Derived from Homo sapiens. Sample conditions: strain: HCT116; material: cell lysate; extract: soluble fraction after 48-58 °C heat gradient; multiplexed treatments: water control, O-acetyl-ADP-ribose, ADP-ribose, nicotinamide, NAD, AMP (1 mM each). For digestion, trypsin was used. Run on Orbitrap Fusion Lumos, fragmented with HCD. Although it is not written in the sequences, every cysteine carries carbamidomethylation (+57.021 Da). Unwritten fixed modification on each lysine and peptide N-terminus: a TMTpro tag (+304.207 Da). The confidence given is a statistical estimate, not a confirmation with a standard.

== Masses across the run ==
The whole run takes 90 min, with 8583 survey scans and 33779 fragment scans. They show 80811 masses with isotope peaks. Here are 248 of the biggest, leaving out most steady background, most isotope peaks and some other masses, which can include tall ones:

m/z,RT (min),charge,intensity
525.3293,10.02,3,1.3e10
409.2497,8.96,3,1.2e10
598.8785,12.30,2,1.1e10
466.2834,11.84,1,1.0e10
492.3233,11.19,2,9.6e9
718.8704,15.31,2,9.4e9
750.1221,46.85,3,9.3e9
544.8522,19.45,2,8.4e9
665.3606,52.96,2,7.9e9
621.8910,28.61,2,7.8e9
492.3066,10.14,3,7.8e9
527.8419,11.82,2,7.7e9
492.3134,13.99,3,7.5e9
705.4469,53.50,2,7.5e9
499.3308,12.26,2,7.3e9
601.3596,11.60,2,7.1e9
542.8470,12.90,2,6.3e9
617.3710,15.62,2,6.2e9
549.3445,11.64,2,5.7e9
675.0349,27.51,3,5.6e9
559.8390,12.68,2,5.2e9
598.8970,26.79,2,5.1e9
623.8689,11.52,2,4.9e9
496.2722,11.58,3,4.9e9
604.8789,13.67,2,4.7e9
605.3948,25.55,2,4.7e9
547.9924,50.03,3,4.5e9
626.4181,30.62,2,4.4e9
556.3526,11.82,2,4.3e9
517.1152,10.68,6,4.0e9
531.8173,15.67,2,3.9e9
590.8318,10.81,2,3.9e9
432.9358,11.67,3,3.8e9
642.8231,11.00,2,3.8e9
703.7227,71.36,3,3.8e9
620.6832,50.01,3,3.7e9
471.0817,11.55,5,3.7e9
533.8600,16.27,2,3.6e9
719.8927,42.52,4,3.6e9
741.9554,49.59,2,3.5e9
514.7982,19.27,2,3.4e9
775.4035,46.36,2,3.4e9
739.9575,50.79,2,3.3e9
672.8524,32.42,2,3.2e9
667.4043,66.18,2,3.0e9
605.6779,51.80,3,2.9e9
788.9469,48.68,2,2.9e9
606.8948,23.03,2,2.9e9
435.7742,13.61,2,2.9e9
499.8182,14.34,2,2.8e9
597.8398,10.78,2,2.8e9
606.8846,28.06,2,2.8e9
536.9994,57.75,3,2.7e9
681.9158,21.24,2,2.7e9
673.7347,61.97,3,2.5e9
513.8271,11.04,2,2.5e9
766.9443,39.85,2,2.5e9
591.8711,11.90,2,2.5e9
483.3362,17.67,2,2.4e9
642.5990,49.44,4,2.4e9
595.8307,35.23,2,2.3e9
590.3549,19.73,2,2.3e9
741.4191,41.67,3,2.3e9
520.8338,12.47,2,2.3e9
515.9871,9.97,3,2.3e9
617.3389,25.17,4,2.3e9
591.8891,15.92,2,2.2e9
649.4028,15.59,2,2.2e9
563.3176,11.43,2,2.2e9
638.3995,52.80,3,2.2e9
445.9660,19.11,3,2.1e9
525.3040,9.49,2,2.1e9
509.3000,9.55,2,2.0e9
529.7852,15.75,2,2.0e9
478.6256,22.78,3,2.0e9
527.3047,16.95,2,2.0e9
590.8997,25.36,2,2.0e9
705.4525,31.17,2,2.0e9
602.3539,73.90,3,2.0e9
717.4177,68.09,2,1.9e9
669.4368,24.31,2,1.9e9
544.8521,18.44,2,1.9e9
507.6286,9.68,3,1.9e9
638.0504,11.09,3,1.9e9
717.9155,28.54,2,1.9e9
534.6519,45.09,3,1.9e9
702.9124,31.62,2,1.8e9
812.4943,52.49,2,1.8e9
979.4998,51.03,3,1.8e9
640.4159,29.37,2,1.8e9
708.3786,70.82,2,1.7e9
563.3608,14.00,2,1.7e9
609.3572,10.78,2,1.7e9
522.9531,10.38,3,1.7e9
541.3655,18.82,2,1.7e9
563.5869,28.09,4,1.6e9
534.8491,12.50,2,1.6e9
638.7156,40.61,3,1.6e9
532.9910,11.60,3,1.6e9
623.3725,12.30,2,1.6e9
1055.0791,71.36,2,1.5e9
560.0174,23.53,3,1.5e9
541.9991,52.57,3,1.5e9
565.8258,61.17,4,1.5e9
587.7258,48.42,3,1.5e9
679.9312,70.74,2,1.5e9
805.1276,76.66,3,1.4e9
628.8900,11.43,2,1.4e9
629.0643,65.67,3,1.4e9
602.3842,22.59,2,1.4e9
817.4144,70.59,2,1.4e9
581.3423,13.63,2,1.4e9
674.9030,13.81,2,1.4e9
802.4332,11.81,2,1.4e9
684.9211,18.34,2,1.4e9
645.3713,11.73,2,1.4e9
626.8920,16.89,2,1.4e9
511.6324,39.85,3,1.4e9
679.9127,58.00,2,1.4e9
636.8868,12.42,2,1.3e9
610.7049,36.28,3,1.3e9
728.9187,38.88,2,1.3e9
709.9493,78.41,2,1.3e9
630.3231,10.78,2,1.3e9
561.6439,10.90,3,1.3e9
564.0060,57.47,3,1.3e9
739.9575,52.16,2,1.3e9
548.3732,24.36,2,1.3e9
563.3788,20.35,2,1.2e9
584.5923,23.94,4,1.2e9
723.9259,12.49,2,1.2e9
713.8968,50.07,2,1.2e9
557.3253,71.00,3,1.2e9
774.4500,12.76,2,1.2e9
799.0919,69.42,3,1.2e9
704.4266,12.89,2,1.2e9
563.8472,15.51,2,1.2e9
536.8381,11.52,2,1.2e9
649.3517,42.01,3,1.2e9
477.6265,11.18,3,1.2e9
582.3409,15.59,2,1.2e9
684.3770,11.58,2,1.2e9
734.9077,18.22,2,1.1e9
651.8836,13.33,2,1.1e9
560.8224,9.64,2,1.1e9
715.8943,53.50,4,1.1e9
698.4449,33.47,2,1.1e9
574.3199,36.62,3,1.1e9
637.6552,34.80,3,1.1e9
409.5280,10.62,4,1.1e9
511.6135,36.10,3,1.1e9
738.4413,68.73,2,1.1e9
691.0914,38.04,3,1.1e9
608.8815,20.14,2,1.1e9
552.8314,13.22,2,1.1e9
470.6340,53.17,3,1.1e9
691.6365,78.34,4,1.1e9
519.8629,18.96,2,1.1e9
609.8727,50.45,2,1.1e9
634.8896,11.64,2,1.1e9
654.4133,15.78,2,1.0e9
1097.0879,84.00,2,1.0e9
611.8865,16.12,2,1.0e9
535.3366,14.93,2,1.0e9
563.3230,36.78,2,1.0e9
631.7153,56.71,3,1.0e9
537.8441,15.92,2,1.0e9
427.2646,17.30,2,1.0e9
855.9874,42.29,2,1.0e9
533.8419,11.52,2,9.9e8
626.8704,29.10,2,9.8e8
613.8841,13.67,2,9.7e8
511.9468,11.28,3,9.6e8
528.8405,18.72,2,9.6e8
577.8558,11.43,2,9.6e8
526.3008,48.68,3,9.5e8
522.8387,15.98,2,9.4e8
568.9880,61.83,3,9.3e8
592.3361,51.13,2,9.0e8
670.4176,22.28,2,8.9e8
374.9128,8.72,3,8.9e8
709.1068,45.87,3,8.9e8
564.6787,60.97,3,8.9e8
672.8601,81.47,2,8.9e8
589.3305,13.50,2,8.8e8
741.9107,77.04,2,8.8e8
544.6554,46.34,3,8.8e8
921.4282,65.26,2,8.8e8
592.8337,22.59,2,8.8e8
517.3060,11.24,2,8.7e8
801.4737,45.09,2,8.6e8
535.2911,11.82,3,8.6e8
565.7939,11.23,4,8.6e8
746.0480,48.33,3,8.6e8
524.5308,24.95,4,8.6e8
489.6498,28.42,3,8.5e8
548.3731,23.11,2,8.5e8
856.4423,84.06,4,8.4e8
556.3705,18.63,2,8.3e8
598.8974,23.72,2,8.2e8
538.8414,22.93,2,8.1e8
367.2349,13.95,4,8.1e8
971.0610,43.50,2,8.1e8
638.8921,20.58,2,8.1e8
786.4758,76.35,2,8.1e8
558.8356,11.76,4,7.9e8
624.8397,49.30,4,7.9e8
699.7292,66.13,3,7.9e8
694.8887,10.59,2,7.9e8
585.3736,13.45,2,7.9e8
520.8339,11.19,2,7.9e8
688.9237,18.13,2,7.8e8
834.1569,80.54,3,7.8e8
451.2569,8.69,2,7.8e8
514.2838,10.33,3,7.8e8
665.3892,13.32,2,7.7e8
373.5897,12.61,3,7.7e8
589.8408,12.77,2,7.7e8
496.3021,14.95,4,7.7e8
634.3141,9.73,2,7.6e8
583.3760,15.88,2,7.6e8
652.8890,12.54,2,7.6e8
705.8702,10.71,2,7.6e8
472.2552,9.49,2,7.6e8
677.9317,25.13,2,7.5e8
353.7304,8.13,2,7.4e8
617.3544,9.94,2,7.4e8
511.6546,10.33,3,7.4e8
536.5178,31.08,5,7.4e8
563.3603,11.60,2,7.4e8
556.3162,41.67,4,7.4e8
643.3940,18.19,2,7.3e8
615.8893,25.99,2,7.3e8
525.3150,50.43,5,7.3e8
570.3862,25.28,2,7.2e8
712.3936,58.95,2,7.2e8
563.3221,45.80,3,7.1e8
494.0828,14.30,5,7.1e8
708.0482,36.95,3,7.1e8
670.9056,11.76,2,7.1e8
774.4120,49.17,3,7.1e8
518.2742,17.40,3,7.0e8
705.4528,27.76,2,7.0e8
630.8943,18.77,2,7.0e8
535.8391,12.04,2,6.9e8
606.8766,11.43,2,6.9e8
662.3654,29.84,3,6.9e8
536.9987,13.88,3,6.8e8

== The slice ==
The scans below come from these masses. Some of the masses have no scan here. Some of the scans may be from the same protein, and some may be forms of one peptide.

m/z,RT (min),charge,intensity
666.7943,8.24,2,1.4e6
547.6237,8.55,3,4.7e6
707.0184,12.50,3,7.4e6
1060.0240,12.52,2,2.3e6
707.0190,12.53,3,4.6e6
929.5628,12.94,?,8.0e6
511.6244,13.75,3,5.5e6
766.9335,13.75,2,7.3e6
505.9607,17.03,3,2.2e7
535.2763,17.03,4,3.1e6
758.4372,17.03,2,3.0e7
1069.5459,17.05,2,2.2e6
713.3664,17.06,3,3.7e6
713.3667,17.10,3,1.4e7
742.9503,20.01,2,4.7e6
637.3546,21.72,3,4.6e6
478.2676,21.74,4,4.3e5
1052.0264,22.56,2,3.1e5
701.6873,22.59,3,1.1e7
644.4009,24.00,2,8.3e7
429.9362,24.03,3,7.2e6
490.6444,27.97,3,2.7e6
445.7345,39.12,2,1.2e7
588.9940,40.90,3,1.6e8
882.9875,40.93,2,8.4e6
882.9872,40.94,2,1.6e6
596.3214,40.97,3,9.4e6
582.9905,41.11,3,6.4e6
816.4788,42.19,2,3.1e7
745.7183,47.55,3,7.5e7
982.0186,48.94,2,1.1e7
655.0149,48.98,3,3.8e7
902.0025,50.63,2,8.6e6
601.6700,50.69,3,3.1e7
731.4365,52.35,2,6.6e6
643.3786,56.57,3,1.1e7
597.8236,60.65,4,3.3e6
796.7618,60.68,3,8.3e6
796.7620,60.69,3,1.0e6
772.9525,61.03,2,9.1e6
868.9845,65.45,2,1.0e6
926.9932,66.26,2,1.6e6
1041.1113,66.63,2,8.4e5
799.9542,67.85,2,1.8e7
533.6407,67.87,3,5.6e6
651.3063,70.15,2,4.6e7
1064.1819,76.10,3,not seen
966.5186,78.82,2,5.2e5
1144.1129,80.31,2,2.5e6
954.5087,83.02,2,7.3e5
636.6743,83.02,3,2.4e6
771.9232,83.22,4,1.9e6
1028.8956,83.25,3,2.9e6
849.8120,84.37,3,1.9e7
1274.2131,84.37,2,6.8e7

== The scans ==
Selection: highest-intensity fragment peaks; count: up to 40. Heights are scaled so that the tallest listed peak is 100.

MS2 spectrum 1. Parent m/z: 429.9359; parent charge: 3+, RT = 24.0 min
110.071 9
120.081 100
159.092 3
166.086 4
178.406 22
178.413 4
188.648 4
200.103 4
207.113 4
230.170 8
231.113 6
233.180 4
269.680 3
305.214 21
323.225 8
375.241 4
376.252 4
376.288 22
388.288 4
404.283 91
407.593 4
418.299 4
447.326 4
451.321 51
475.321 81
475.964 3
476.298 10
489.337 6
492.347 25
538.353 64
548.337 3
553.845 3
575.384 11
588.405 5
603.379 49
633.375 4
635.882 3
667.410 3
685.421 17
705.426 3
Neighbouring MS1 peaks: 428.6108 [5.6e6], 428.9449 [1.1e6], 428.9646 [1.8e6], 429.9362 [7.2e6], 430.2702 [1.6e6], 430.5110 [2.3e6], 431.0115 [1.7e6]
Peak identities: 120.08 -> immonium F; 269.68 -> y2++; 305.21 -> intact tag; 418.30 -> b1+; 451.32 -> y1+; 489.34 -> b2+; 538.35 -> y2+; 575.38 -> a4+; 603.38 -> b4+; 667.41 -> y3-H2O+; 685.42 -> y3+
Best match: IAGGFSK
P(correct): 95%

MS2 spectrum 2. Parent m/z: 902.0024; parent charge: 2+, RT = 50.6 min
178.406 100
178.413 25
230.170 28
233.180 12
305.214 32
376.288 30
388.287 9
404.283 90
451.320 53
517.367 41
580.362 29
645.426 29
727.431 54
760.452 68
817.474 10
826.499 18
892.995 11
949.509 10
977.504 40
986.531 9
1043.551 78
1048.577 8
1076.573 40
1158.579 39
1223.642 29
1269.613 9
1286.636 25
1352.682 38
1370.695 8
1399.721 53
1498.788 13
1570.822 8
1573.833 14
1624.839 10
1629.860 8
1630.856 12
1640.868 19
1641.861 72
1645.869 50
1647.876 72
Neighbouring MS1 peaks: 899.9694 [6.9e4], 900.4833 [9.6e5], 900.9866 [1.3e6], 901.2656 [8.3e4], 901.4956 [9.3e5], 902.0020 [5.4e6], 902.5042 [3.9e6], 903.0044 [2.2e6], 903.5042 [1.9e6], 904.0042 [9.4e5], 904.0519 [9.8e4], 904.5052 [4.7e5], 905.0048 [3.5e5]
Peak identities: 305.21 -> intact tag; 376.29 -> a1+; 404.28 -> b1+; 451.32 -> y1+; 517.37 -> b2+; 580.36 -> y2+; 645.43 -> b3+; 727.43 -> y3+; 760.45 -> b4+; 817.47 -> b5+; 826.50 -> y4+; 893.00 -> prec-H2O++; 949.51 -> a6+; 977.50 -> b6+; 986.53 -> y5+; 1043.55 -> y6+; 1048.58 -> a7+; 1076.57 -> b7+; 1158.58 -> y7+; 1223.64 -> b8+; 1269.61 -> y8-NH3+; 1286.64 -> y8+; 1352.68 -> b9+; 1399.72 -> y9+
Best match: VLQDGCVFEK
P(correct): 99%

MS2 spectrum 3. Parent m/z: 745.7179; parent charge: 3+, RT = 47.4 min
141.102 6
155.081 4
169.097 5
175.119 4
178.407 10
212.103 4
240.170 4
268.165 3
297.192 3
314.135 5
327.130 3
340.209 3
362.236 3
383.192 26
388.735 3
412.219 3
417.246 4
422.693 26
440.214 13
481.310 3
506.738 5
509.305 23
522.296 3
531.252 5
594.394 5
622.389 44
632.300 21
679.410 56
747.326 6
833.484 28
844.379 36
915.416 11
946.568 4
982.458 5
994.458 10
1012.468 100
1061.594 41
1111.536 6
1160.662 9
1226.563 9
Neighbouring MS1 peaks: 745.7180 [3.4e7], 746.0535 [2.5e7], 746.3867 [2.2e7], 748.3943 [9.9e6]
Peak identities: 175.12 -> y1+; 212.10 -> internal GPG; 268.17 -> internal IGP; 362.24 -> b1+; 383.19 -> internal DVPA; 481.31 -> a2+; 509.31 -> b2+; 594.39 -> a3+; 622.39 -> b3+; 679.41 -> b4+; 833.48 -> b6+
Best match: GFIGPGVDVPAPDMNTGER at M+2
P(correct): 75%

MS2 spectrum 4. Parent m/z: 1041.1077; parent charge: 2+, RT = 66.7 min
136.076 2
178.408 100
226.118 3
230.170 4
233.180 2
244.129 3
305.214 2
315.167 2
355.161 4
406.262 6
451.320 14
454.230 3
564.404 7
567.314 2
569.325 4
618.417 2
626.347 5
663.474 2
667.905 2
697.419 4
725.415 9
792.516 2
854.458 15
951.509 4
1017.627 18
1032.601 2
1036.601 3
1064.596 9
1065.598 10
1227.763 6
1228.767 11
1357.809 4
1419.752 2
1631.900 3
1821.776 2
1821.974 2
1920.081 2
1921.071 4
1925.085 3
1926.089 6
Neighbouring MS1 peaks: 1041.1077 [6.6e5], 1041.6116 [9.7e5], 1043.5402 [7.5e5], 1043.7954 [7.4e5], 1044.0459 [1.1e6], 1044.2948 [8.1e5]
Peak identities: 136.08 -> immonium Y; 305.21 -> intact tag; 355.16 -> internal PQE; 406.26 -> b1+; 451.32 -> y1+; 454.23 -> internal PQEV; 564.40 -> y2+; 567.31 -> internal PQEVL; 569.33 -> b2+; 626.35 -> b3+; 663.47 -> y3+; 697.42 -> a4+; 725.42 -> b4+; 792.52 -> y4+; 854.46 -> b5+; 951.51 -> b6+; 1017.63 -> y6+; 1032.60 -> prec-NH3++; 1036.60 -> a7+; 1064.60 -> b7+; 1065.60 -> b7+ iso1; 1227.76 -> y8+
Best match: TYGVEPLPQEVLK
P(correct): 99%

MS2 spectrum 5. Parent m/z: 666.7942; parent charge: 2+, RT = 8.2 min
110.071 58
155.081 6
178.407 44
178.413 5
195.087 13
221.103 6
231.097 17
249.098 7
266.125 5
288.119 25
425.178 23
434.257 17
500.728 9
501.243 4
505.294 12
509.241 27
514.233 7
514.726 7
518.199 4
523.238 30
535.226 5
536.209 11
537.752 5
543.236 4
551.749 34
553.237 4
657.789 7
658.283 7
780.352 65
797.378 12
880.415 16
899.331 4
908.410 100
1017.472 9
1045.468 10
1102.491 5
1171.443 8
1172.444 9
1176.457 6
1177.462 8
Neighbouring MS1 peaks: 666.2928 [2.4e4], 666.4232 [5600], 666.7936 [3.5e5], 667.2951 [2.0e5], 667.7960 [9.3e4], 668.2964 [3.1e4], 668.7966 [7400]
Peak identities: 110.07 -> immonium H; 155.08 -> internal GP; 195.09 -> internal HG; 231.10 -> y2+; 266.13 -> internal QH; 288.12 -> y3+; 425.18 -> y4+; 434.26 -> b1+; 505.29 -> b2+; 514.23 -> b6-H2O++; 514.73 -> b6-NH3++; 523.24 -> b6++; 535.23 -> y5-H2O+; 536.21 -> y5-NH3+; 543.24 -> b7-NH3++; 551.75 -> b7++; 553.24 -> y5+; 657.79 -> prec-H2O++; 658.28 -> prec-NH3++; 780.35 -> b4+; 880.42 -> a5+; 899.33 -> y8+; 908.41 -> b5+; 1017.47 -> a6+; 1045.47 -> b6+; 1102.49 -> b7+
Best match: EACDQHGPD
P(correct): 99%

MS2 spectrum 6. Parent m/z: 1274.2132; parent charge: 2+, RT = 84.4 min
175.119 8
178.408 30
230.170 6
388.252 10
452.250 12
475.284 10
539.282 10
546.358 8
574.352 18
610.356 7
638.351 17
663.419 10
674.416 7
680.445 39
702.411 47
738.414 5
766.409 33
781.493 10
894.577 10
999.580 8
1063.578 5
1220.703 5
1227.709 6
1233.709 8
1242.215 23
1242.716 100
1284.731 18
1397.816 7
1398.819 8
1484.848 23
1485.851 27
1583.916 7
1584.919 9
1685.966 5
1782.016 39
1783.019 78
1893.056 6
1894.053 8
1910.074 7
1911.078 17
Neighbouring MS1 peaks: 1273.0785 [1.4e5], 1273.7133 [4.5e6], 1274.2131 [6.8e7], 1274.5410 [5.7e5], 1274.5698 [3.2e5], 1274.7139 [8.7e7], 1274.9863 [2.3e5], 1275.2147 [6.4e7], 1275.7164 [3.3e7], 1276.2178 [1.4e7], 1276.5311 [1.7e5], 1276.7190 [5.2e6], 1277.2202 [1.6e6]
Peak identities: 175.12 -> y1+; 452.25 -> b1+; 475.28 -> b2-CH4SO+; 539.28 -> b2+; 574.35 -> b3-CH4SO+; 610.36 -> a3+; 638.35 -> b3+; 663.42 -> y6-NH3+; 680.45 -> y6+; 702.41 -> b4-CH4SO+; 738.41 -> a4+; 766.41 -> b4+; 781.49 -> y7+; 894.58 -> y8+; 999.58 -> b7-CH4SO+; 1063.58 -> b7+; 1227.71 -> y11+; 1242.22 -> prec-CH4SO++; 1284.73 -> y12+; 1397.82 -> y13+; 1398.82 -> y13+ iso1; 1484.85 -> y14+; 1485.85 -> y14+ iso1; 1583.92 -> y15+; 1584.92 -> y15+ iso1; 1782.02 -> y17+; 1783.02 -> y17+ iso1; 1893.06 -> y18-NH3+; 1894.05 -> y18-NH3+ iso1; 1910.07 -> y18+
Best match: M(ox)SVQPTVSLGGFEITPPVVLR
P(correct): 99%

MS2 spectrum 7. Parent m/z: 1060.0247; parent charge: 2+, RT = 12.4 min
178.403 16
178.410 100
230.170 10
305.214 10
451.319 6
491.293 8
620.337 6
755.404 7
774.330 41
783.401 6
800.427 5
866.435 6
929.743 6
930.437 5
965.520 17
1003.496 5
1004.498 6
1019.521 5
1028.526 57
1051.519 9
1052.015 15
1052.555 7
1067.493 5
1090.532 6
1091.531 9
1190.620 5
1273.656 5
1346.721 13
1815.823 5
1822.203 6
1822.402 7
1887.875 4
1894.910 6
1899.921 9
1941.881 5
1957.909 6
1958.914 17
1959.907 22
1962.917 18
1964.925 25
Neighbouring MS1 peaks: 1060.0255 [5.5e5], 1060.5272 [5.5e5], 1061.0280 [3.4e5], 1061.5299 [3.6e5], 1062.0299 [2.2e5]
Peak identities: 305.21 -> intact tag; 451.32 -> y1+; 491.29 -> b1+; 620.34 -> b2+; 755.40 -> a3+; 783.40 -> b3+; 866.44 -> b4-CH4SO+; 930.44 -> b4+; 965.52 -> y6+; 1003.50 -> b5-CH4SO+; 1004.50 -> b5-CH4SO+ iso1; 1051.52 -> prec-NH3++; 1052.02 -> prec-NH3++ iso1; 1052.56 -> y7+; 1067.49 -> b5+; 1090.53 -> b6-CH4SO+
Best match: WEYM(ox)HSPSENSK
P(correct): 90%

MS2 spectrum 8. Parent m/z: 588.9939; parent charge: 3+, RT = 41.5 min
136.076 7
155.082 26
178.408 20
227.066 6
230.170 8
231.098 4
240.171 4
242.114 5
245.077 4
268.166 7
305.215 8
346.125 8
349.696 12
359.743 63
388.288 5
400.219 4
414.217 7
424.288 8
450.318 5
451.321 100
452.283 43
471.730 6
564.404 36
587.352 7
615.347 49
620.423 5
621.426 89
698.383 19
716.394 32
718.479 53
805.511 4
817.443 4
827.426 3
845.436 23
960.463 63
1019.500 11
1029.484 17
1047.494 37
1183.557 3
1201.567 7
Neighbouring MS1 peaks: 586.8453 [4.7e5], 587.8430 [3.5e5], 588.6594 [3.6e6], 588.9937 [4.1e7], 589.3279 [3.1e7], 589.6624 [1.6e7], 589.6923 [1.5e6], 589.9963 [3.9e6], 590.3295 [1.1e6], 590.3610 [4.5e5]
Peak identities: 136.08 -> immonium Y; 155.08 -> internal PG; 227.07 -> internal ED-H2O; 231.10 -> internal TE; 242.11 -> internal SPG; 245.08 -> internal ED; 268.17 -> internal PGL; 305.22 -> intact tag; 346.13 -> internal TED; 359.74 -> y4++; 424.29 -> a1+; 451.32 -> y1+; 452.28 -> b1+; 564.40 -> y2+; 587.35 -> a2+; 615.35 -> b2+; 621.43 -> y3+; 698.38 -> b3-H2O+; 716.39 -> b3+; 718.48 -> y4+; 805.51 -> y5+; 817.44 -> a4+; 827.43 -> b4-H2O+; 845.44 -> b4+; 960.46 -> b5+; 1019.50 -> a6+; 1029.48 -> b6-H2O+; 1047.49 -> b6+; 1183.56 -> b8-H2O+; 1201.57 -> b8+
Best match: FYTEDSPGLK
P(correct): 99%

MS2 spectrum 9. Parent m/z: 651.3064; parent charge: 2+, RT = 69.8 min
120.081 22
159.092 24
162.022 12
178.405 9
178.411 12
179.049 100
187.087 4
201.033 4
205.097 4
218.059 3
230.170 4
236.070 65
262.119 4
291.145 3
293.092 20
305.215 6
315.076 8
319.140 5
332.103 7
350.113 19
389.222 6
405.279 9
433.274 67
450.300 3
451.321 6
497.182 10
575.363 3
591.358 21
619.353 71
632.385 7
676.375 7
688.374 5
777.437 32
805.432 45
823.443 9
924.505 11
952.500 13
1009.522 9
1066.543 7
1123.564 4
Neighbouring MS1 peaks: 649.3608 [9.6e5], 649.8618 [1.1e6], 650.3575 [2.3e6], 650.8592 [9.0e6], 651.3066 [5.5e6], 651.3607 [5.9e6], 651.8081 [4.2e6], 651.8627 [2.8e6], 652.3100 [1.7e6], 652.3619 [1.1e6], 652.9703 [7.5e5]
Peak identities: 120.08 -> immonium F; 159.09 -> immonium W; 179.05 -> y1+; 205.10 -> internal FG; 218.06 -> y2-H2O+; 236.07 -> y2+; 262.12 -> internal FGG; 293.09 -> y3+; 305.22 -> intact tag; 319.14 -> internal FGGG; 332.10 -> y4-H2O+; 350.11 -> y4+; 405.28 -> a1+; 433.27 -> b1+; 497.18 -> y5+; 591.36 -> a2+; 619.35 -> b2+; 777.44 -> a3+; 805.43 -> b3+; 924.51 -> a4+; 952.50 -> b4+; 1009.52 -> b5+; 1066.54 -> b6+; 1123.56 -> b7+
Best match: QWWFGGGC
P(correct): 99%

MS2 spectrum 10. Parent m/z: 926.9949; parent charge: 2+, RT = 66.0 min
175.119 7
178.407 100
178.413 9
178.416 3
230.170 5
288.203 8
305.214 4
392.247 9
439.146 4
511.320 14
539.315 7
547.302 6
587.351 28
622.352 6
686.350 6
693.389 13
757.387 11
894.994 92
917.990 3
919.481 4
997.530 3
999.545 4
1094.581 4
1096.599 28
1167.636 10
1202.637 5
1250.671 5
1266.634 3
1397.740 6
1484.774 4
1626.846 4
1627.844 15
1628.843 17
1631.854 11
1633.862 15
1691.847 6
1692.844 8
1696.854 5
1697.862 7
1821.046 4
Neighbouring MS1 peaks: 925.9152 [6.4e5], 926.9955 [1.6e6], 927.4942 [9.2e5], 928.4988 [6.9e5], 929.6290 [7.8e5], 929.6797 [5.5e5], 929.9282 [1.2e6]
Peak identities: 175.12 -> y1+; 288.20 -> y2+; 305.21 -> intact tag; 392.25 -> b1+; 511.32 -> a2+; 539.32 -> b2+; 587.35 -> y5+; 622.35 -> b3-CH4SO+; 686.35 -> b3+; 693.39 -> b4-CH4SO+; 757.39 -> b4+; 894.99 -> prec-CH4SO++; 917.99 -> prec-H2O++; 999.55 -> y9+; 1096.60 -> y10+; 1167.64 -> y11+; 1202.64 -> b9-CH4SO+; 1250.67 -> y12-CH4SO+; 1266.63 -> b9+; 1397.74 -> y13-CH4SO+
Best match: SFM(ox)APPVTDLGELR
P(correct): 99%

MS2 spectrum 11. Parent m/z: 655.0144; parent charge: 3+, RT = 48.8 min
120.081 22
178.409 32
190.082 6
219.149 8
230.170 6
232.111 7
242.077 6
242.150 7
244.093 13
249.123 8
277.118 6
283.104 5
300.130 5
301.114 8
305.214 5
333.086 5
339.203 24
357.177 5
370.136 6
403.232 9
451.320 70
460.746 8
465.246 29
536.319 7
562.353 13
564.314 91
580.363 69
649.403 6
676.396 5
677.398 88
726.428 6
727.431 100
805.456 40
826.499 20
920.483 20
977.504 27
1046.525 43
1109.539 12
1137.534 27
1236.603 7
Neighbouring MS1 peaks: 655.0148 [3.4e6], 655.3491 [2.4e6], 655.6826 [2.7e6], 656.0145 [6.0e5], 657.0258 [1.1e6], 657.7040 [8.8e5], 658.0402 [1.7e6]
Against scan 2, the neutral mass is about 160.03 Da heavier. The peaks in common include that scan's y1+, y2+, y3+ and y4+. Moved by the same mass: that scan's b1+ to 564.31 (b2+ here), b2+ to 677.40 (b3+ here), b3+ to 805.46 (b4+ here), b4+ to 920.48 (b5+ here), b5+ to 977.50 (b6+ here).
Peak identities: 120.08 -> immonium F; 242.15 -> internal LQ; 244.09 -> internal QD; 249.12 -> internal FE-CO; 277.12 -> internal FE; 301.11 -> internal QDG; 305.21 -> intact tag; 333.09 -> internal DGC; 357.18 -> internal LQD; 451.32 -> y1+; 465.25 -> b1+; 536.32 -> a2+; 562.35 -> y2-H2O+; 564.31 -> b2+; 580.36 -> y2+; 649.40 -> a3+; 677.40 -> b3+; 727.43 -> y3+; 805.46 -> b4+; 826.50 -> y4+; 920.48 -> b5+; 977.50 -> b6+; 1109.54 -> a7+; 1137.53 -> b7+; 1236.60 -> b8+
Best match: CVLQDGCVFEK
P(correct): 99%

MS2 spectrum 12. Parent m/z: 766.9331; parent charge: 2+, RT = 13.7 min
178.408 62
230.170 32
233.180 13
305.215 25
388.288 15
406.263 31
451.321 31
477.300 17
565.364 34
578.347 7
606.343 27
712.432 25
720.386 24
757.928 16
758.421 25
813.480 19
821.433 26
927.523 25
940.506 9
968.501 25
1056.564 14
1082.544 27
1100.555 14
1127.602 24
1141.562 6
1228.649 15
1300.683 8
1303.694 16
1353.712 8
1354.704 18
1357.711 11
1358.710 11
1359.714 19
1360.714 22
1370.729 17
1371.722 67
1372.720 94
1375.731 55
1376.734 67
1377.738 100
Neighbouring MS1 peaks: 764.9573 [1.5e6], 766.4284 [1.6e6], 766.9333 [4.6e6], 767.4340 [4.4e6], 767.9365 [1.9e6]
Peak identities: 305.22 -> intact tag; 406.26 -> b1+; 451.32 -> y1+; 477.30 -> b2+; 565.36 -> y2+; 578.35 -> a3+; 606.34 -> b3+; 712.43 -> y3+; 720.39 -> b4+; 757.93 -> prec-H2O++; 758.42 -> prec-NH3++; 813.48 -> y4+; 821.43 -> b5+; 927.52 -> y5+; 940.51 -> a6+; 968.50 -> b6+; 1056.56 -> y6+; 1082.54 -> b7+; 1127.60 -> y7+
Best match: TAENTFNK
P(correct): 99%

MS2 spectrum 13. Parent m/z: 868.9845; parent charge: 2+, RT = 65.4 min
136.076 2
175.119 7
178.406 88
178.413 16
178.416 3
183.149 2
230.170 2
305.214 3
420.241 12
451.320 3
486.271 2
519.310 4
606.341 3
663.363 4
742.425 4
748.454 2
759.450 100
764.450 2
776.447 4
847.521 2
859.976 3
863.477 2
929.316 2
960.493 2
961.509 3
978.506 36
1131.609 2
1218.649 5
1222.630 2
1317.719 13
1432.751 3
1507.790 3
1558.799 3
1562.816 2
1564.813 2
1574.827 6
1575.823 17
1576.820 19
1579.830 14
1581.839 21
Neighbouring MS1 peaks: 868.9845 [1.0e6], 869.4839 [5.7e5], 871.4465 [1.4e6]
Peak identities: 175.12 -> y1+; 305.21 -> intact tag; 420.24 -> b1+; 486.27 -> internal PFLQ; 519.31 -> b2+; 606.34 -> b3+; 663.36 -> b4+; 742.43 -> y6-NH3+; 748.45 -> a5+; 759.45 -> y6+; 776.45 -> b5+; 859.98 -> prec-H2O++; 863.48 -> b6+; 960.49 -> b7-H2O+; 961.51 -> y8+; 978.51 -> b7+; 1131.61 -> y10+; 1218.65 -> y11+; 1222.63 -> b9+; 1317.72 -> y12+
Best match: DVSGISDPFLQVR
P(correct): 90%

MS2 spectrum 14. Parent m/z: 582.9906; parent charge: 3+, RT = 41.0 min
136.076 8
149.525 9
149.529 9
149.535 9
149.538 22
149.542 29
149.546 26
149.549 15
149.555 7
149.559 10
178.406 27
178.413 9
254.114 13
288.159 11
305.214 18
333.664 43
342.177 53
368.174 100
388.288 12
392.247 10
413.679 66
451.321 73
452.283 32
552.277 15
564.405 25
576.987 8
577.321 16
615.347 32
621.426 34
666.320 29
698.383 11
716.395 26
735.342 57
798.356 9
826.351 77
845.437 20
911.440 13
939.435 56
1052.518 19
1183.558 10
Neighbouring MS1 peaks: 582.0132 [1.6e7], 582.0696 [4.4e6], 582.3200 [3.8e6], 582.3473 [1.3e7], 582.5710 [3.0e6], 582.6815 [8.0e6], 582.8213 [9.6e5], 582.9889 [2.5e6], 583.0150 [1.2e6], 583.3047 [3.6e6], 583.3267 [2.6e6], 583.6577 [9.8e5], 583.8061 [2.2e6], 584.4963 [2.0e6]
Peak identities: none
Best match: no peptide assigned

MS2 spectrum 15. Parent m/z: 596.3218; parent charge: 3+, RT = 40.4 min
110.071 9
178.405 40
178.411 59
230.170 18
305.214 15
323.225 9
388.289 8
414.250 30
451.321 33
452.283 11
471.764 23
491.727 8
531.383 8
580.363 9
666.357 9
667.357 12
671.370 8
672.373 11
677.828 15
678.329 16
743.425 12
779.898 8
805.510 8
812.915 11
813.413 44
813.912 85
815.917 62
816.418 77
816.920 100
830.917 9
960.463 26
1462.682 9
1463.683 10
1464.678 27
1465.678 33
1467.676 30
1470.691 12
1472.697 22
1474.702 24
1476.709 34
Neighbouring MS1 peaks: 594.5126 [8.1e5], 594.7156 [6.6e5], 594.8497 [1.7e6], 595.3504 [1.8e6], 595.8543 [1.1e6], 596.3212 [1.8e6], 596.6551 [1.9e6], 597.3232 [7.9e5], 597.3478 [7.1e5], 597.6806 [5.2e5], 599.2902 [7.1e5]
Peak identities: 305.21 -> intact tag; 451.32 -> y1+; 452.28 -> b1+; 471.76 -> y6++; 805.51 -> y5+
Best match: FYTEDSPGLK plus a sodium ion in place of a proton (+21.982 Da), site not determined
P(correct): 40%

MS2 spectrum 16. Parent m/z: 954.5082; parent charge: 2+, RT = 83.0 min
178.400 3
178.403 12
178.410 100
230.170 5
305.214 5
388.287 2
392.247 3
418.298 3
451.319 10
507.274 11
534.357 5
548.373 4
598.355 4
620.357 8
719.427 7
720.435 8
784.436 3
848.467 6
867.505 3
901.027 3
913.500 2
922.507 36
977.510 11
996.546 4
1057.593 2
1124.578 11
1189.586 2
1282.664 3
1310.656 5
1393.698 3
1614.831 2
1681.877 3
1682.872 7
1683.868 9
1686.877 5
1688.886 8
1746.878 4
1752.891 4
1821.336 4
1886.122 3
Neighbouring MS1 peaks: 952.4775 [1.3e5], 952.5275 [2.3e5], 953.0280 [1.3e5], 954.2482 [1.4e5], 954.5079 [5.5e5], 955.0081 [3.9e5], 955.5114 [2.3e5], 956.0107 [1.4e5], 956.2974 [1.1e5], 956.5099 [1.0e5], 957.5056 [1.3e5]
Peak identities: 305.21 -> intact tag; 392.25 -> b1+; 451.32 -> y1+; 507.27 -> b2+; 534.36 -> y2-CH4SO+; 598.36 -> y2+; 620.36 -> b3+; 719.43 -> b4+; 720.44 -> y3-CH4SO+; 784.44 -> y3+; 848.47 -> b5+; 867.51 -> y4-CH4SO+; 922.51 -> prec-CH4SO++; 977.51 -> b6+; 996.55 -> y5-CH4SO+; 1124.58 -> b7+; 1189.59 -> y6+; 1282.66 -> a8+; 1310.66 -> b8+; 1393.70 -> b9-CH4SO+
Best match: SDLVEEFWM(ox)K
P(correct): 99%

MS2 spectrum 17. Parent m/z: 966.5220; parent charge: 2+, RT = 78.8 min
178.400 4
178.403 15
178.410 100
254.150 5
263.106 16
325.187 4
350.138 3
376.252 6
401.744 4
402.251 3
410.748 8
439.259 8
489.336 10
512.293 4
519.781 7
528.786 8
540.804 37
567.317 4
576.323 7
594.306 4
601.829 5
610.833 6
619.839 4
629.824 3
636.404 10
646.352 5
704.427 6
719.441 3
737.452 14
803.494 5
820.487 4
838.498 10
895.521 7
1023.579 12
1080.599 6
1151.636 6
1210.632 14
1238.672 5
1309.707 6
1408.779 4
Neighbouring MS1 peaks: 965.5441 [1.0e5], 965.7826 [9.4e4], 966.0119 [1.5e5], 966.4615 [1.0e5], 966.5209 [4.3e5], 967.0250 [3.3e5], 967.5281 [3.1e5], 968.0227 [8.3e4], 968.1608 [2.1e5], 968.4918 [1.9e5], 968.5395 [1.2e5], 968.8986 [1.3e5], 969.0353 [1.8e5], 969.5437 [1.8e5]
Peak identities: 376.25 -> b1+; 489.34 -> b2+; 636.40 -> b3+; 719.44 -> b4-H2O+; 737.45 -> b4+; 820.49 -> b5-H2O+; 838.50 -> b5+; 895.52 -> b6+; 1023.58 -> b7+; 1080.60 -> b8+; 1151.64 -> b9+; 1238.67 -> b10+; 1309.71 -> b11+; 1408.78 -> b12+
Best match: AIFTTGQGASAVGLTAY
P(correct): 99%

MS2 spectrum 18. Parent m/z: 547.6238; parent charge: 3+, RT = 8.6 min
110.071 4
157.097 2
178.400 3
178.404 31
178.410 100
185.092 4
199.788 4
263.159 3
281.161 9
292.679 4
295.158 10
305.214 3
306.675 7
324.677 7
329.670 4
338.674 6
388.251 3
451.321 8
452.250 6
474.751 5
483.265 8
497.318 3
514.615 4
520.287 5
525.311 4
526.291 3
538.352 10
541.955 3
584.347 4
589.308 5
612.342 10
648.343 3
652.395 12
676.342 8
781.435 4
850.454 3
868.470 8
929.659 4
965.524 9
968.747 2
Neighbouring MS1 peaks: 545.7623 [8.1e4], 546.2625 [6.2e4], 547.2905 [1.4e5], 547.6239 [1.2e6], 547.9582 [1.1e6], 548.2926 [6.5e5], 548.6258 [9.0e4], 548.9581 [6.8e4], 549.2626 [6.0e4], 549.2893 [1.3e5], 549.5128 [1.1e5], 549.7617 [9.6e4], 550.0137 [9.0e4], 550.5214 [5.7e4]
Compared with scan 7, this peptide measures about 478.19 Da lighter. Recurring here: that scan's y1+ and y6+. Shifted by that mass: scan 7's b4+ to 452.25 (b1+ here), b5+ to 589.31 (b2+ here).
Peak identities: 110.07 -> immonium H; 295.16 -> b2++; 305.21 -> intact tag; 329.67 -> b3-H2O++; 338.67 -> b3++; 451.32 -> y1+; 452.25 -> b1+; 474.75 -> y6-NH3++; 483.27 -> y6++; 525.31 -> b2-CH4SO+; 526.29 -> prec-CH4SO+++; 538.35 -> y2+; 589.31 -> b2+; 612.34 -> b3-CH4SO+; 648.34 -> a3+; 652.40 -> y3+; 676.34 -> b3+; 781.44 -> y4+; 850.45 -> y5-H2O+; 868.47 -> y5+; 965.52 -> y6+
Best match: M(ox)HSPSENSK
P(correct): 99%

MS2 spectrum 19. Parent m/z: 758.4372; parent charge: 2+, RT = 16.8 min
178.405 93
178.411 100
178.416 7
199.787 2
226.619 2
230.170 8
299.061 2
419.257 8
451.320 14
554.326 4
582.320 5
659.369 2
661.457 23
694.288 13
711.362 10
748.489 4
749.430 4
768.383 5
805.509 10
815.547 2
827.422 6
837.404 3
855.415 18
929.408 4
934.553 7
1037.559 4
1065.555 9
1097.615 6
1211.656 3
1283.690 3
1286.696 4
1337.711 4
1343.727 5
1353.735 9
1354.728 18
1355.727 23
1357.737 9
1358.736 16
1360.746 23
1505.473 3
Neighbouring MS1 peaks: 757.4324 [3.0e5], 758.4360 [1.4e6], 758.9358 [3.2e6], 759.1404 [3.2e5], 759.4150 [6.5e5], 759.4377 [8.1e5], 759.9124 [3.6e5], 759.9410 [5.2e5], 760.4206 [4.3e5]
Peak identities: 419.26 -> b1+; 451.32 -> y1+; 554.33 -> a2+; 582.32 -> b2+; 661.46 -> y3+; 711.36 -> b3+; 748.49 -> y4+; 749.43 -> prec-H2O++; 768.38 -> b4+; 805.51 -> y5+; 827.42 -> a5+; 837.40 -> b5-H2O+; 855.42 -> b5+; 934.55 -> y6+; 1037.56 -> a7+; 1065.56 -> b7+; 1097.62 -> y7+
Best match: NYEGSPIK
P(correct): 99%

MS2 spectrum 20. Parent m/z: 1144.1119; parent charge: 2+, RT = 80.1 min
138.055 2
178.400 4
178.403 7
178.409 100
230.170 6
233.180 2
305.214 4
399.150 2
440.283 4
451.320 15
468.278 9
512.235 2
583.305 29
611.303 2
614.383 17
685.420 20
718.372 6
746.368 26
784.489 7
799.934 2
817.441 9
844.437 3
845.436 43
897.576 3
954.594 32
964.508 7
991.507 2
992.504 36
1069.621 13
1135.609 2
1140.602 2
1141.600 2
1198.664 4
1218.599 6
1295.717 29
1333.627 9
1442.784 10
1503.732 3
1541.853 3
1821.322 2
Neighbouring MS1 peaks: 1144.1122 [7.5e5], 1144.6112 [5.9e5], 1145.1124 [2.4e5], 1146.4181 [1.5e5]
Peak identities: 305.21 -> intact tag; 399.15 -> internal PEN(deam)G; 440.28 -> a1+; 451.32 -> y1+; 468.28 -> b1+; 512.24 -> internal PEN(deam)GL; 583.31 -> b2+; 611.30 -> internal PEN(deam)GLV; 614.38 -> y2+; 685.42 -> y3+; 718.37 -> a3+; 746.37 -> b3+; 784.49 -> y4+; 817.44 -> a4+; 845.44 -> b4+; 897.58 -> y5+; 954.59 -> y6+; 964.51 -> a5+; 992.50 -> b5+; 1069.62 -> y7+; 1198.66 -> y8+; 1218.60 -> b7+; 1295.72 -> y9+; 1333.63 -> b8+; 1442.78 -> y10+; 1503.73 -> b10+; 1541.85 -> y11+
Best match: YDYVFPEN(deam)GLVAYK
P(correct): 99%

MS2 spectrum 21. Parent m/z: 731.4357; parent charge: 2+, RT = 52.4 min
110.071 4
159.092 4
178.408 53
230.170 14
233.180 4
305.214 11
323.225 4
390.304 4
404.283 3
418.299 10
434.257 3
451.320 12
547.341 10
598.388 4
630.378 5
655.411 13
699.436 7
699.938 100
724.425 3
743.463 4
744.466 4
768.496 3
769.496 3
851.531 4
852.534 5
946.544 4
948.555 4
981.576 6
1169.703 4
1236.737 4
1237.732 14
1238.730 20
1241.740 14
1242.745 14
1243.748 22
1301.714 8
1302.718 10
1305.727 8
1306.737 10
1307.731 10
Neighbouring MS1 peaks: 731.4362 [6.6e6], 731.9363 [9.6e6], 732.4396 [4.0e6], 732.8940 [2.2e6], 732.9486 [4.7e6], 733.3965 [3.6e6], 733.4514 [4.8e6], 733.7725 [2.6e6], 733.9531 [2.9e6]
Peak identities: 305.21 -> intact tag; 390.30 -> a1+; 418.30 -> b1+; 451.32 -> y1+; 547.34 -> b2+; 598.39 -> y2+; 630.38 -> b3-CH4SO+; 655.41 -> y3+; 699.44 -> prec-CH4SO++; 743.46 -> b4-CH4SO+; 768.50 -> y4+; 851.53 -> y5-CH4SO+
Best match: LEM(ox)IGFK
P(correct): 90%

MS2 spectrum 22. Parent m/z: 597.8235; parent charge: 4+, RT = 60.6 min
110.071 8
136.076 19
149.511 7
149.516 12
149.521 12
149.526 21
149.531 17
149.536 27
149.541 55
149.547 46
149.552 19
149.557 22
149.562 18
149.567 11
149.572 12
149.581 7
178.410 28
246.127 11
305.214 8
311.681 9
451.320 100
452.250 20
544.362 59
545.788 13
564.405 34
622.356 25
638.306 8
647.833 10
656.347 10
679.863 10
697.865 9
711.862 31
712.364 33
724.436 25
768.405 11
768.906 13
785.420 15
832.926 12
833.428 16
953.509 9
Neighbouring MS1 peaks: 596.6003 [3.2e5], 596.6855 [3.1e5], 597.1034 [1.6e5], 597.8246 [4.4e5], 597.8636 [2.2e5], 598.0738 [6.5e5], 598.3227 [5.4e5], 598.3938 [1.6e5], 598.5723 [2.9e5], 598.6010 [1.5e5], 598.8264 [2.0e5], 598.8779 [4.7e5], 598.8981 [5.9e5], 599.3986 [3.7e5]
Peak identities: 110.07 -> immonium H; 136.08 -> immonium Y; 305.21 -> intact tag; 451.32 -> y1+; 452.25 -> b1+; 545.79 -> b7++; 564.41 -> y2+; 622.36 -> b3+; 638.31 -> internal PAHFGQ; 647.83 -> b9++; 711.86 -> b10++; 712.36 -> b10++ iso1; 724.44 -> y3+; 768.41 -> b11++; 768.91 -> b11++ iso1; 785.42 -> b4+; 832.93 -> b12++; 833.43 -> b12++ iso1; 953.51 -> b6+
Best match: M(ox)LGYPAHFGQLECLK
P(correct): 99%

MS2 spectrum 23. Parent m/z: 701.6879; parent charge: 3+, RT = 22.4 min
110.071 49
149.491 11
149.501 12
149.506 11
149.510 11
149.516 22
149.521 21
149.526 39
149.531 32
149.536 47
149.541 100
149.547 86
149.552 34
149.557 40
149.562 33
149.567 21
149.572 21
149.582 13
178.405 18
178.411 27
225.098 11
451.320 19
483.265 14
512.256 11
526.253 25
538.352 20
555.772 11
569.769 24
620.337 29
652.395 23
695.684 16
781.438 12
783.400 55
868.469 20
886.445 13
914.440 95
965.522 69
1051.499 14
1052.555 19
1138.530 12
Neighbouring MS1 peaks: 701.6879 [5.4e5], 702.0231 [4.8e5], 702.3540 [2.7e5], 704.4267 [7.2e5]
Against scan 7, this peptide measures about 15.99 Da lighter. The peaks in common include that scan's b2+, b3+, y1+, y6+ and y7+. Shifted by that mass: that scan's b4+ to 914.44, b5+ to 1051.50.
Peak identities: 110.07 -> immonium H; 225.10 -> internal HS; 451.32 -> y1+; 483.27 -> y6++; 526.25 -> b5++; 538.35 -> y2+; 569.77 -> b6++; 620.34 -> b2+; 652.40 -> y3+; 695.68 -> prec-H2O+++; 781.44 -> y4+; 783.40 -> b3+; 868.47 -> y5+; 886.45 -> a4+; 914.44 -> b4+; 965.52 -> y6+; 1051.50 -> b5+; 1052.56 -> y7+; 1138.53 -> b6+
Best match: WEYMHSPSENSK
P(correct): 99%

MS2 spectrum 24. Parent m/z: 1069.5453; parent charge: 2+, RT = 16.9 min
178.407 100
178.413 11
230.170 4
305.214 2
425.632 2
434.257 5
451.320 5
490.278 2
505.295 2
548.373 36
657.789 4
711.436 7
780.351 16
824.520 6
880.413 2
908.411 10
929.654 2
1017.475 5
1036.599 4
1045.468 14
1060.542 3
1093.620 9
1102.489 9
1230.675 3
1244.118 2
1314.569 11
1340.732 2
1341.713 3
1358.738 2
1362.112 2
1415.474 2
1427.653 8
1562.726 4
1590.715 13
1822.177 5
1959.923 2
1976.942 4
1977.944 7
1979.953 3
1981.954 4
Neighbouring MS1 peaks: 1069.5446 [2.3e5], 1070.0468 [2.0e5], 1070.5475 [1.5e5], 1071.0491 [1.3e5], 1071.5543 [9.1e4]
Compared with scan 5, the neutral mass is about 805.50 Da heavier. The peaks in common include that scan's b1+, b2+, b4+, b5+, b6+ and b7+. Moved by the same mass: that scan's y2+ to 1036.60 (y6+ here), y3+ to 1093.62 (y7+ here), y4+ to 1230.68 (y8+ here), y5+ to 1358.74 (y9+ here).
Peak identities: 305.21 -> intact tag; 434.26 -> b1+; 451.32 -> y1+; 505.30 -> b2+; 548.37 -> y2+; 657.79 -> b9++; 711.44 -> y3+; 780.35 -> b4+; 824.52 -> y4+; 880.41 -> a5+; 908.41 -> b5+; 1017.48 -> a6+; 1036.60 -> y6+; 1045.47 -> b6+; 1060.54 -> prec-H2O++; 1093.62 -> y7+; 1102.49 -> b7+; 1230.68 -> y8+; 1314.57 -> b9+; 1340.73 -> y9-H2O+; 1341.71 -> y9-NH3+; 1358.74 -> y9+; 1427.65 -> b10+; 1562.73 -> a11+; 1590.72 -> b11+
Best match: EACDQHGPDLYPK
P(correct): 99%

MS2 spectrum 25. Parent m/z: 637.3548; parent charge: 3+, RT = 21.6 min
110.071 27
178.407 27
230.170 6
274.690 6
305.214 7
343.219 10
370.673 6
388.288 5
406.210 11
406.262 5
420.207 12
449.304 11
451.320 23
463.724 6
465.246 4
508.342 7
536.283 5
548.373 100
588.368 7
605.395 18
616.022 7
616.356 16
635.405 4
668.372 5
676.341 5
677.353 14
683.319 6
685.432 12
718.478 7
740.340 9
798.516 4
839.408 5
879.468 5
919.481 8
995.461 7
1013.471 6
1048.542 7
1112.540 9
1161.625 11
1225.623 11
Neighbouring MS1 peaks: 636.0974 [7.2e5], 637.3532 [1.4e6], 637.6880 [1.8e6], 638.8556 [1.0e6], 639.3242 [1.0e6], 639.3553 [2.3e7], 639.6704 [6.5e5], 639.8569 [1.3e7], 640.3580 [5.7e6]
Peak identities: 110.07 -> immonium H; 274.69 -> y2++; 305.21 -> intact tag; 343.22 -> y3++; 451.32 -> y1+; 465.25 -> b1+; 536.28 -> b2+; 548.37 -> y2+; 616.02 -> prec-CH4SO+++; 676.34 -> b4-CH4SO+; 683.32 -> b3+; 685.43 -> y3+; 740.34 -> b4+; 798.52 -> y4+; 839.41 -> b5+; 995.46 -> b7-H2O+; 1013.47 -> b7+; 1048.54 -> b8-CH4SO+; 1112.54 -> b8+; 1161.63 -> b9-CH4SO+; 1225.62 -> b9+
Best match: CAM(ox)GVSSVIHPK
P(correct): 99%

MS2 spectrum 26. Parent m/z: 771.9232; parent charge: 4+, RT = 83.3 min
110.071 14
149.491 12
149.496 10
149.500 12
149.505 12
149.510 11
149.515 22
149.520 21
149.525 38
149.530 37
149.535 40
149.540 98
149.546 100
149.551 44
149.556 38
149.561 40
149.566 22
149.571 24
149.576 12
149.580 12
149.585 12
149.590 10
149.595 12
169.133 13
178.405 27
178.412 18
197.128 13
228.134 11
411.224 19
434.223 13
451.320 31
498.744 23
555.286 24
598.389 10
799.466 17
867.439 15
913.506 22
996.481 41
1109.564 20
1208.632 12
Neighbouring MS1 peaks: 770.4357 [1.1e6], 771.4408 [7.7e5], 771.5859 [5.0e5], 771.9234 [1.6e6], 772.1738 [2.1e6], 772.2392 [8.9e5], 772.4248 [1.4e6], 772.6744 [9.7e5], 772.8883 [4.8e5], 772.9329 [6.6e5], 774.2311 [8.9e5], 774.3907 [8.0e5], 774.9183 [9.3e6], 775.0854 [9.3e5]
Peak identities: 451.32 -> y1+; 598.39 -> y2+; 867.44 -> b6+; 913.51 -> y5+; 996.48 -> b7+; 1109.56 -> b8+; 1208.63 -> b9+
Best match: STTSGEELVVQVPVVDVQSNNFK
P(correct): 90%

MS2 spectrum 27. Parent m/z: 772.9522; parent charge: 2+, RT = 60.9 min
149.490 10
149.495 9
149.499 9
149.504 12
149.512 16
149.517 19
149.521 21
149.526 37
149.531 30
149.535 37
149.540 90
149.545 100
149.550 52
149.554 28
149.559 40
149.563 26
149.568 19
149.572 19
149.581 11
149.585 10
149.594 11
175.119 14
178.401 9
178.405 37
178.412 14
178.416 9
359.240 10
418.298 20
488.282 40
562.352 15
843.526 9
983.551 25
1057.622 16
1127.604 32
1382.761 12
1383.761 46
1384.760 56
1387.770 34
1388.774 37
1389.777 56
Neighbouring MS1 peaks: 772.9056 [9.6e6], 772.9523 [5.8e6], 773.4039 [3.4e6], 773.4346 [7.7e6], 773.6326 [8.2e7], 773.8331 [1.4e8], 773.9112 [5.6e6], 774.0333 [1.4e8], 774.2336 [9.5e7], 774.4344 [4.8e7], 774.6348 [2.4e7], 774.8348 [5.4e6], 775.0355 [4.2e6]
Peak identities: 175.12 -> y1+; 359.24 -> y3+; 418.30 -> b1+; 488.28 -> y4+; 562.35 -> b3+; 843.53 -> b6+; 983.55 -> y9+; 1057.62 -> b8+; 1127.60 -> y11+
Best match: LGSPLAVDEALR
P(correct): 99%

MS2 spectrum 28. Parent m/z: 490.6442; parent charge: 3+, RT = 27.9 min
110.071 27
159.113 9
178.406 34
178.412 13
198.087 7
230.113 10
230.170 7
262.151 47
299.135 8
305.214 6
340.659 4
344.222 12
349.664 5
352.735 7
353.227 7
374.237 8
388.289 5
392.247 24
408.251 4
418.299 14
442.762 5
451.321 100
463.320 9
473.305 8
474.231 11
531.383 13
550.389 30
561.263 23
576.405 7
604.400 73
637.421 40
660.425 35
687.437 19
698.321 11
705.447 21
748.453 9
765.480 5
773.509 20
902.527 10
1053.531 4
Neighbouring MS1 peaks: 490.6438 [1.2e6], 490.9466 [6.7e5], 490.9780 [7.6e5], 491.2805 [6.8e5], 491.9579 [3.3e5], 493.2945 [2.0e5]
Peak identities: 230.11 -> internal TQ; 305.21 -> intact tag; 374.24 -> y4-H2O++; 392.25 -> b1+; 451.32 -> y1+; 463.32 -> a2+; 473.31 -> b2-H2O+; 550.39 -> y2+; 576.41 -> a3+; 604.40 -> b3+; 637.42 -> y3+; 687.44 -> b4-H2O+; 705.45 -> b4+; 748.45 -> y4-NH3+; 765.48 -> y4+; 902.53 -> b6-H2O+
Best match: SVLTQSVK
P(correct): 99%

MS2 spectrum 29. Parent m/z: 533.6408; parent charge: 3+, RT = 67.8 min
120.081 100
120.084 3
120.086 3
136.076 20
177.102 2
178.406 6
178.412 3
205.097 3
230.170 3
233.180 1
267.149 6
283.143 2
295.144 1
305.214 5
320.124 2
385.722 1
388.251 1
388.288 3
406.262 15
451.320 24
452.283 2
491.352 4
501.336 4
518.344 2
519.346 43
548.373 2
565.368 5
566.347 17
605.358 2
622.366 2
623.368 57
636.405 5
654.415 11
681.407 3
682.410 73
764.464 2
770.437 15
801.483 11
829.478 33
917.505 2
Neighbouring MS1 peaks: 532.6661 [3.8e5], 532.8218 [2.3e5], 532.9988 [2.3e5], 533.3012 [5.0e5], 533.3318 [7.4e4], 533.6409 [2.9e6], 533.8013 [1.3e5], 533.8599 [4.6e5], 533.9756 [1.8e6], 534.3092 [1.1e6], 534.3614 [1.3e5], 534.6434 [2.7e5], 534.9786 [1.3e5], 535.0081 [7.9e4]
Peak identities: 120.08 -> immonium F; 136.08 -> immonium Y; 177.10 -> internal FG-CO; 205.10 -> internal FG; 267.15 -> internal FF-CO; 295.14 -> internal FF; 305.21 -> intact tag; 320.12 -> internal FGD; 385.72 -> y4++; 406.26 -> b1+; 451.32 -> y1+; 491.35 -> a2+; 501.34 -> b2-H2O+; 519.35 -> b2+; 566.35 -> y2+; 605.36 -> y3-H2O+; 623.37 -> y3+; 654.42 -> a3+; 682.41 -> b3+; 770.44 -> y4+; 801.48 -> a4+; 829.48 -> b4+; 917.51 -> y5+
Best match: TIYFFGDK
P(correct): 99%

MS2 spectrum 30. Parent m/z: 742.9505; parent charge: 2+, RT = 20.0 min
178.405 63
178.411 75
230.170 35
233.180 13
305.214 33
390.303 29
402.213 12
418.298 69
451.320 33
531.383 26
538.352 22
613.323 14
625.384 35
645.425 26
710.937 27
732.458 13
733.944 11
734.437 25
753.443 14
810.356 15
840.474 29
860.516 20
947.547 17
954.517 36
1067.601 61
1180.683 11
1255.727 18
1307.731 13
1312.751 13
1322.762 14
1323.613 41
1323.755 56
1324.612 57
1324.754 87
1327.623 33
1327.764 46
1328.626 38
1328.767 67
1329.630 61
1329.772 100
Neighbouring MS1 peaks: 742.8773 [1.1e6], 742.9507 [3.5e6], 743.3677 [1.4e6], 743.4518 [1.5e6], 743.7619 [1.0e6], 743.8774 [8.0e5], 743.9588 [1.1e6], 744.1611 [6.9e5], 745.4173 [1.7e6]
Peak identities: 305.21 -> intact tag; 390.30 -> a1+; 418.30 -> b1+; 451.32 -> y1+; 531.38 -> b2+; 538.35 -> y2+; 625.38 -> y3+; 645.43 -> b3+; 732.46 -> b4+; 733.94 -> prec-H2O++; 734.44 -> prec-NH3++; 753.44 -> y4+; 840.47 -> y5+; 860.52 -> b5+; 947.55 -> b6+; 954.52 -> y6+; 1067.60 -> y7+
Best match: ILNSQSSK
P(correct): 99%

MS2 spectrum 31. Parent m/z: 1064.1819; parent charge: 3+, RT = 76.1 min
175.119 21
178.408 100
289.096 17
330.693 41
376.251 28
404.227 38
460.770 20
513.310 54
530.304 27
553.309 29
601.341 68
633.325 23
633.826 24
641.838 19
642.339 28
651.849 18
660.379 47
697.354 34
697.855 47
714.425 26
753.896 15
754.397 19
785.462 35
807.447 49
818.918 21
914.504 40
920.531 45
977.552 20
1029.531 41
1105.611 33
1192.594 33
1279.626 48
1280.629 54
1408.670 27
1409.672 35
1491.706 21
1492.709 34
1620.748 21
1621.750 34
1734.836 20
Peak identities: 175.12 -> y1+; 289.10 -> internal QC; 330.69 -> b3++; 376.25 -> b1+; 404.23 -> b4++; 460.77 -> b5++; 513.31 -> b2+; 530.30 -> y4+; 553.31 -> b7++; 601.34 -> y5+; 633.33 -> b8++; 633.83 -> b8++ iso1; 660.38 -> b3+; 697.35 -> b9++; 697.86 -> b9++ iso1; 714.43 -> y6+; 753.90 -> b10++; 754.40 -> b10++ iso1; 785.46 -> y7+; 807.45 -> b4+; 914.50 -> y8+; 920.53 -> b5+; 977.55 -> b6+; 1029.53 -> y9+; 1105.61 -> b7+; 1192.59 -> y10+; 1279.63 -> y11+; 1280.63 -> y11+ iso1; 1408.67 -> y12+; 1409.67 -> y12+ iso1; 1491.71 -> y13-CH4SO+; 1492.71 -> y13-CH4SO+ iso1; 1620.75 -> y14-CH4SO+; 1621.75 -> y14-CH4SO+ iso1
Best match: AHFFLGQCQLEM(ox)ESYDEAIANLQR
P(correct): 99%

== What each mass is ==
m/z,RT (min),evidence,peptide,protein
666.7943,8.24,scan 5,EACDQHGPD,CPOX
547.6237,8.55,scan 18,M(ox)HSPSENSK,CPOX
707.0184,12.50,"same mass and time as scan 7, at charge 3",WEYM(ox)HSPSENSK,CPOX
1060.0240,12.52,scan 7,WEYM(ox)HSPSENSK,CPOX
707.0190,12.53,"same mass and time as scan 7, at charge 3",WEYM(ox)HSPSENSK,CPOX
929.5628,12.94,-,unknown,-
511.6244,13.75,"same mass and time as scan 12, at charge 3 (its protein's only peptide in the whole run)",TAENTFNK,NSMCE4A (rests on one peptide)
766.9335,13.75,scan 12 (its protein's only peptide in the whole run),TAENTFNK,NSMCE4A (rests on one peptide)
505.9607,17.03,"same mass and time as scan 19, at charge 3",NYEGSPIK,NPM1
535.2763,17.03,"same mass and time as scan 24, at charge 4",EACDQHGPDLYPK,CPOX
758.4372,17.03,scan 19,NYEGSPIK,NPM1
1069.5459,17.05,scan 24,EACDQHGPDLYPK,CPOX
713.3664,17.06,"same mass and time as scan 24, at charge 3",EACDQHGPDLYPK,CPOX
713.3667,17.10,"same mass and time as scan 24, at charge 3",EACDQHGPDLYPK,CPOX
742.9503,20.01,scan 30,ILNSQSSK,COG2
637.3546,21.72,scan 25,CAM(ox)GVSSVIHPK,CPOX
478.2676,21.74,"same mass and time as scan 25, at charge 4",CAM(ox)GVSSVIHPK,CPOX
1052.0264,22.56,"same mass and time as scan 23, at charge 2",WEYMHSPSENSK,CPOX
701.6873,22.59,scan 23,WEYMHSPSENSK,CPOX
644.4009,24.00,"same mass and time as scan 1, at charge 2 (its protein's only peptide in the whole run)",IAGGFSK,RPA2 (rests on one peptide)
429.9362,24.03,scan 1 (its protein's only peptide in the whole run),IAGGFSK,RPA2 (rests on one peptide)
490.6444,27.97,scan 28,SVLTQSVK,SNRPD2
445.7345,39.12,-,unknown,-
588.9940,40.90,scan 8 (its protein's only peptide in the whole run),FYTEDSPGLK,SEC61B (rests on one peptide)
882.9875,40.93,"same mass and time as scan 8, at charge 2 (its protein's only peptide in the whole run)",FYTEDSPGLK,SEC61B (rests on one peptide)
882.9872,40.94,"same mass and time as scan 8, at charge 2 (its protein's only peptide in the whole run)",FYTEDSPGLK,SEC61B (rests on one peptide)
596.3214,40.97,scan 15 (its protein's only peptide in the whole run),FYTEDSPGLK + a sodium ion in place of a proton (+21.982 Da) (site open) (only a guess),"SEC61B, if the peptide is right (rests on one peptide)"
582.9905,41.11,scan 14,unknown,-
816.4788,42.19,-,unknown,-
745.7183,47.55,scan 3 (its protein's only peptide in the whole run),GFIGPGVDVPAPDMNTGER at M+2 (uncertain),"GLUD2, if the peptide is right (rests on one peptide)"
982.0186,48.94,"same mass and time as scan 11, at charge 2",CVLQDGCVFEK,CPOX
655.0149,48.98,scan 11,CVLQDGCVFEK,CPOX
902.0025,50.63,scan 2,VLQDGCVFEK,CPOX
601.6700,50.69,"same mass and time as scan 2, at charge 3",VLQDGCVFEK,CPOX
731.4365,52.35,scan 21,LEM(ox)IGFK,COG2
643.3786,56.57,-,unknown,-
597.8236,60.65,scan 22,M(ox)LGYPAHFGQLECLK,AP1G1
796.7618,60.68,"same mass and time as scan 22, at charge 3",M(ox)LGYPAHFGQLECLK,AP1G1
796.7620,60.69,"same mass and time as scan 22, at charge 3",M(ox)LGYPAHFGQLECLK,AP1G1
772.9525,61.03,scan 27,LGSPLAVDEALR,MICAL3
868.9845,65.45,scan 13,DVSGISDPFLQVR,AP1G1
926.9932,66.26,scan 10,SFM(ox)APPVTDLGELR,CPOX
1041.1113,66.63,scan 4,TYGVEPLPQEVLK,MCM2
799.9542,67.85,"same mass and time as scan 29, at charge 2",TIYFFGDK,PMM2
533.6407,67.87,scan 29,TIYFFGDK,PMM2
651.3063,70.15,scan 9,QWWFGGGC,CPOX
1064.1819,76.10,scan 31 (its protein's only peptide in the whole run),AHFFLGQCQLEM(ox)ESYDEAIANLQR,STUB1 (rests on one peptide)
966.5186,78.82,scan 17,AIFTTGQGASAVGLTAY,MCM2
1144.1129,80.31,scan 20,YDYVFPEN(deam)GLVAYK,PMM2
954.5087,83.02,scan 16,SDLVEEFWM(ox)K,MICAL3
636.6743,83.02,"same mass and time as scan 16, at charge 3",SDLVEEFWM(ox)K,MICAL3
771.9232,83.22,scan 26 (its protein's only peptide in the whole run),STTSGEELVVQVPVVDVQSNNFK,TOE1 (rests on one peptide)
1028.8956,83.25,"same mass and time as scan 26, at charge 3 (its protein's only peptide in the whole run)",STTSGEELVVQVPVVDVQSNNFK,TOE1 (rests on one peptide)
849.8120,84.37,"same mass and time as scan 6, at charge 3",M(ox)SVQPTVSLGGFEITPPVVLR,NPM1
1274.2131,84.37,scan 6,M(ox)SVQPTVSLGGFEITPPVVLR,NPM1

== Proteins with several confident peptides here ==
- Scans 2, 5, 7, 9, 10, 11, 18, 23, 24 and 25: 9 peptides of Oxygen-dependent coproporphyrinogen-III oxidase, mitochondrial (CPOX, P36551). These scans cover residues 129-142, 192-202, 239-250, 274-281, 302-314 and 427-438 of its 454 residues.
- Scans 4 and 17: 2 peptides of DNA replication licensing factor MCM2 (MCM2, P49736). These scans cover residues 543-559 and 709-721 of its 904 residues.
- Scans 6 and 19: 2 peptides of Nucleophosmin (NPM1, P06748). These scans cover residues 66-73 and 81-101 of its 294 residues.
- Scans 13 and 22: 2 peptides of AP-1 complex subunit gamma-1 (AP1G1, O43747). These scans cover residues 58-72 and 236-248 of its 822 residues.
- Scans 16 and 27: 2 peptides of [F-actin]-monooxygenase MICAL3 (MICAL3, Q7RTP6). These scans cover residues 1308-1319 and 1321-1330 of its 2002 residues.
- Scans 20 and 29: 2 peptides of Phosphomannomutase 2 (PMM2, O15305). These scans cover residues 64-77 and 203-210 of its 246 residues.
- Scans 21 and 30: 2 peptides of Conserved oligomeric Golgi complex subunit 2 (COG2, Q14746). These scans cover residues 146-153 and 538-544 of its 738 residues.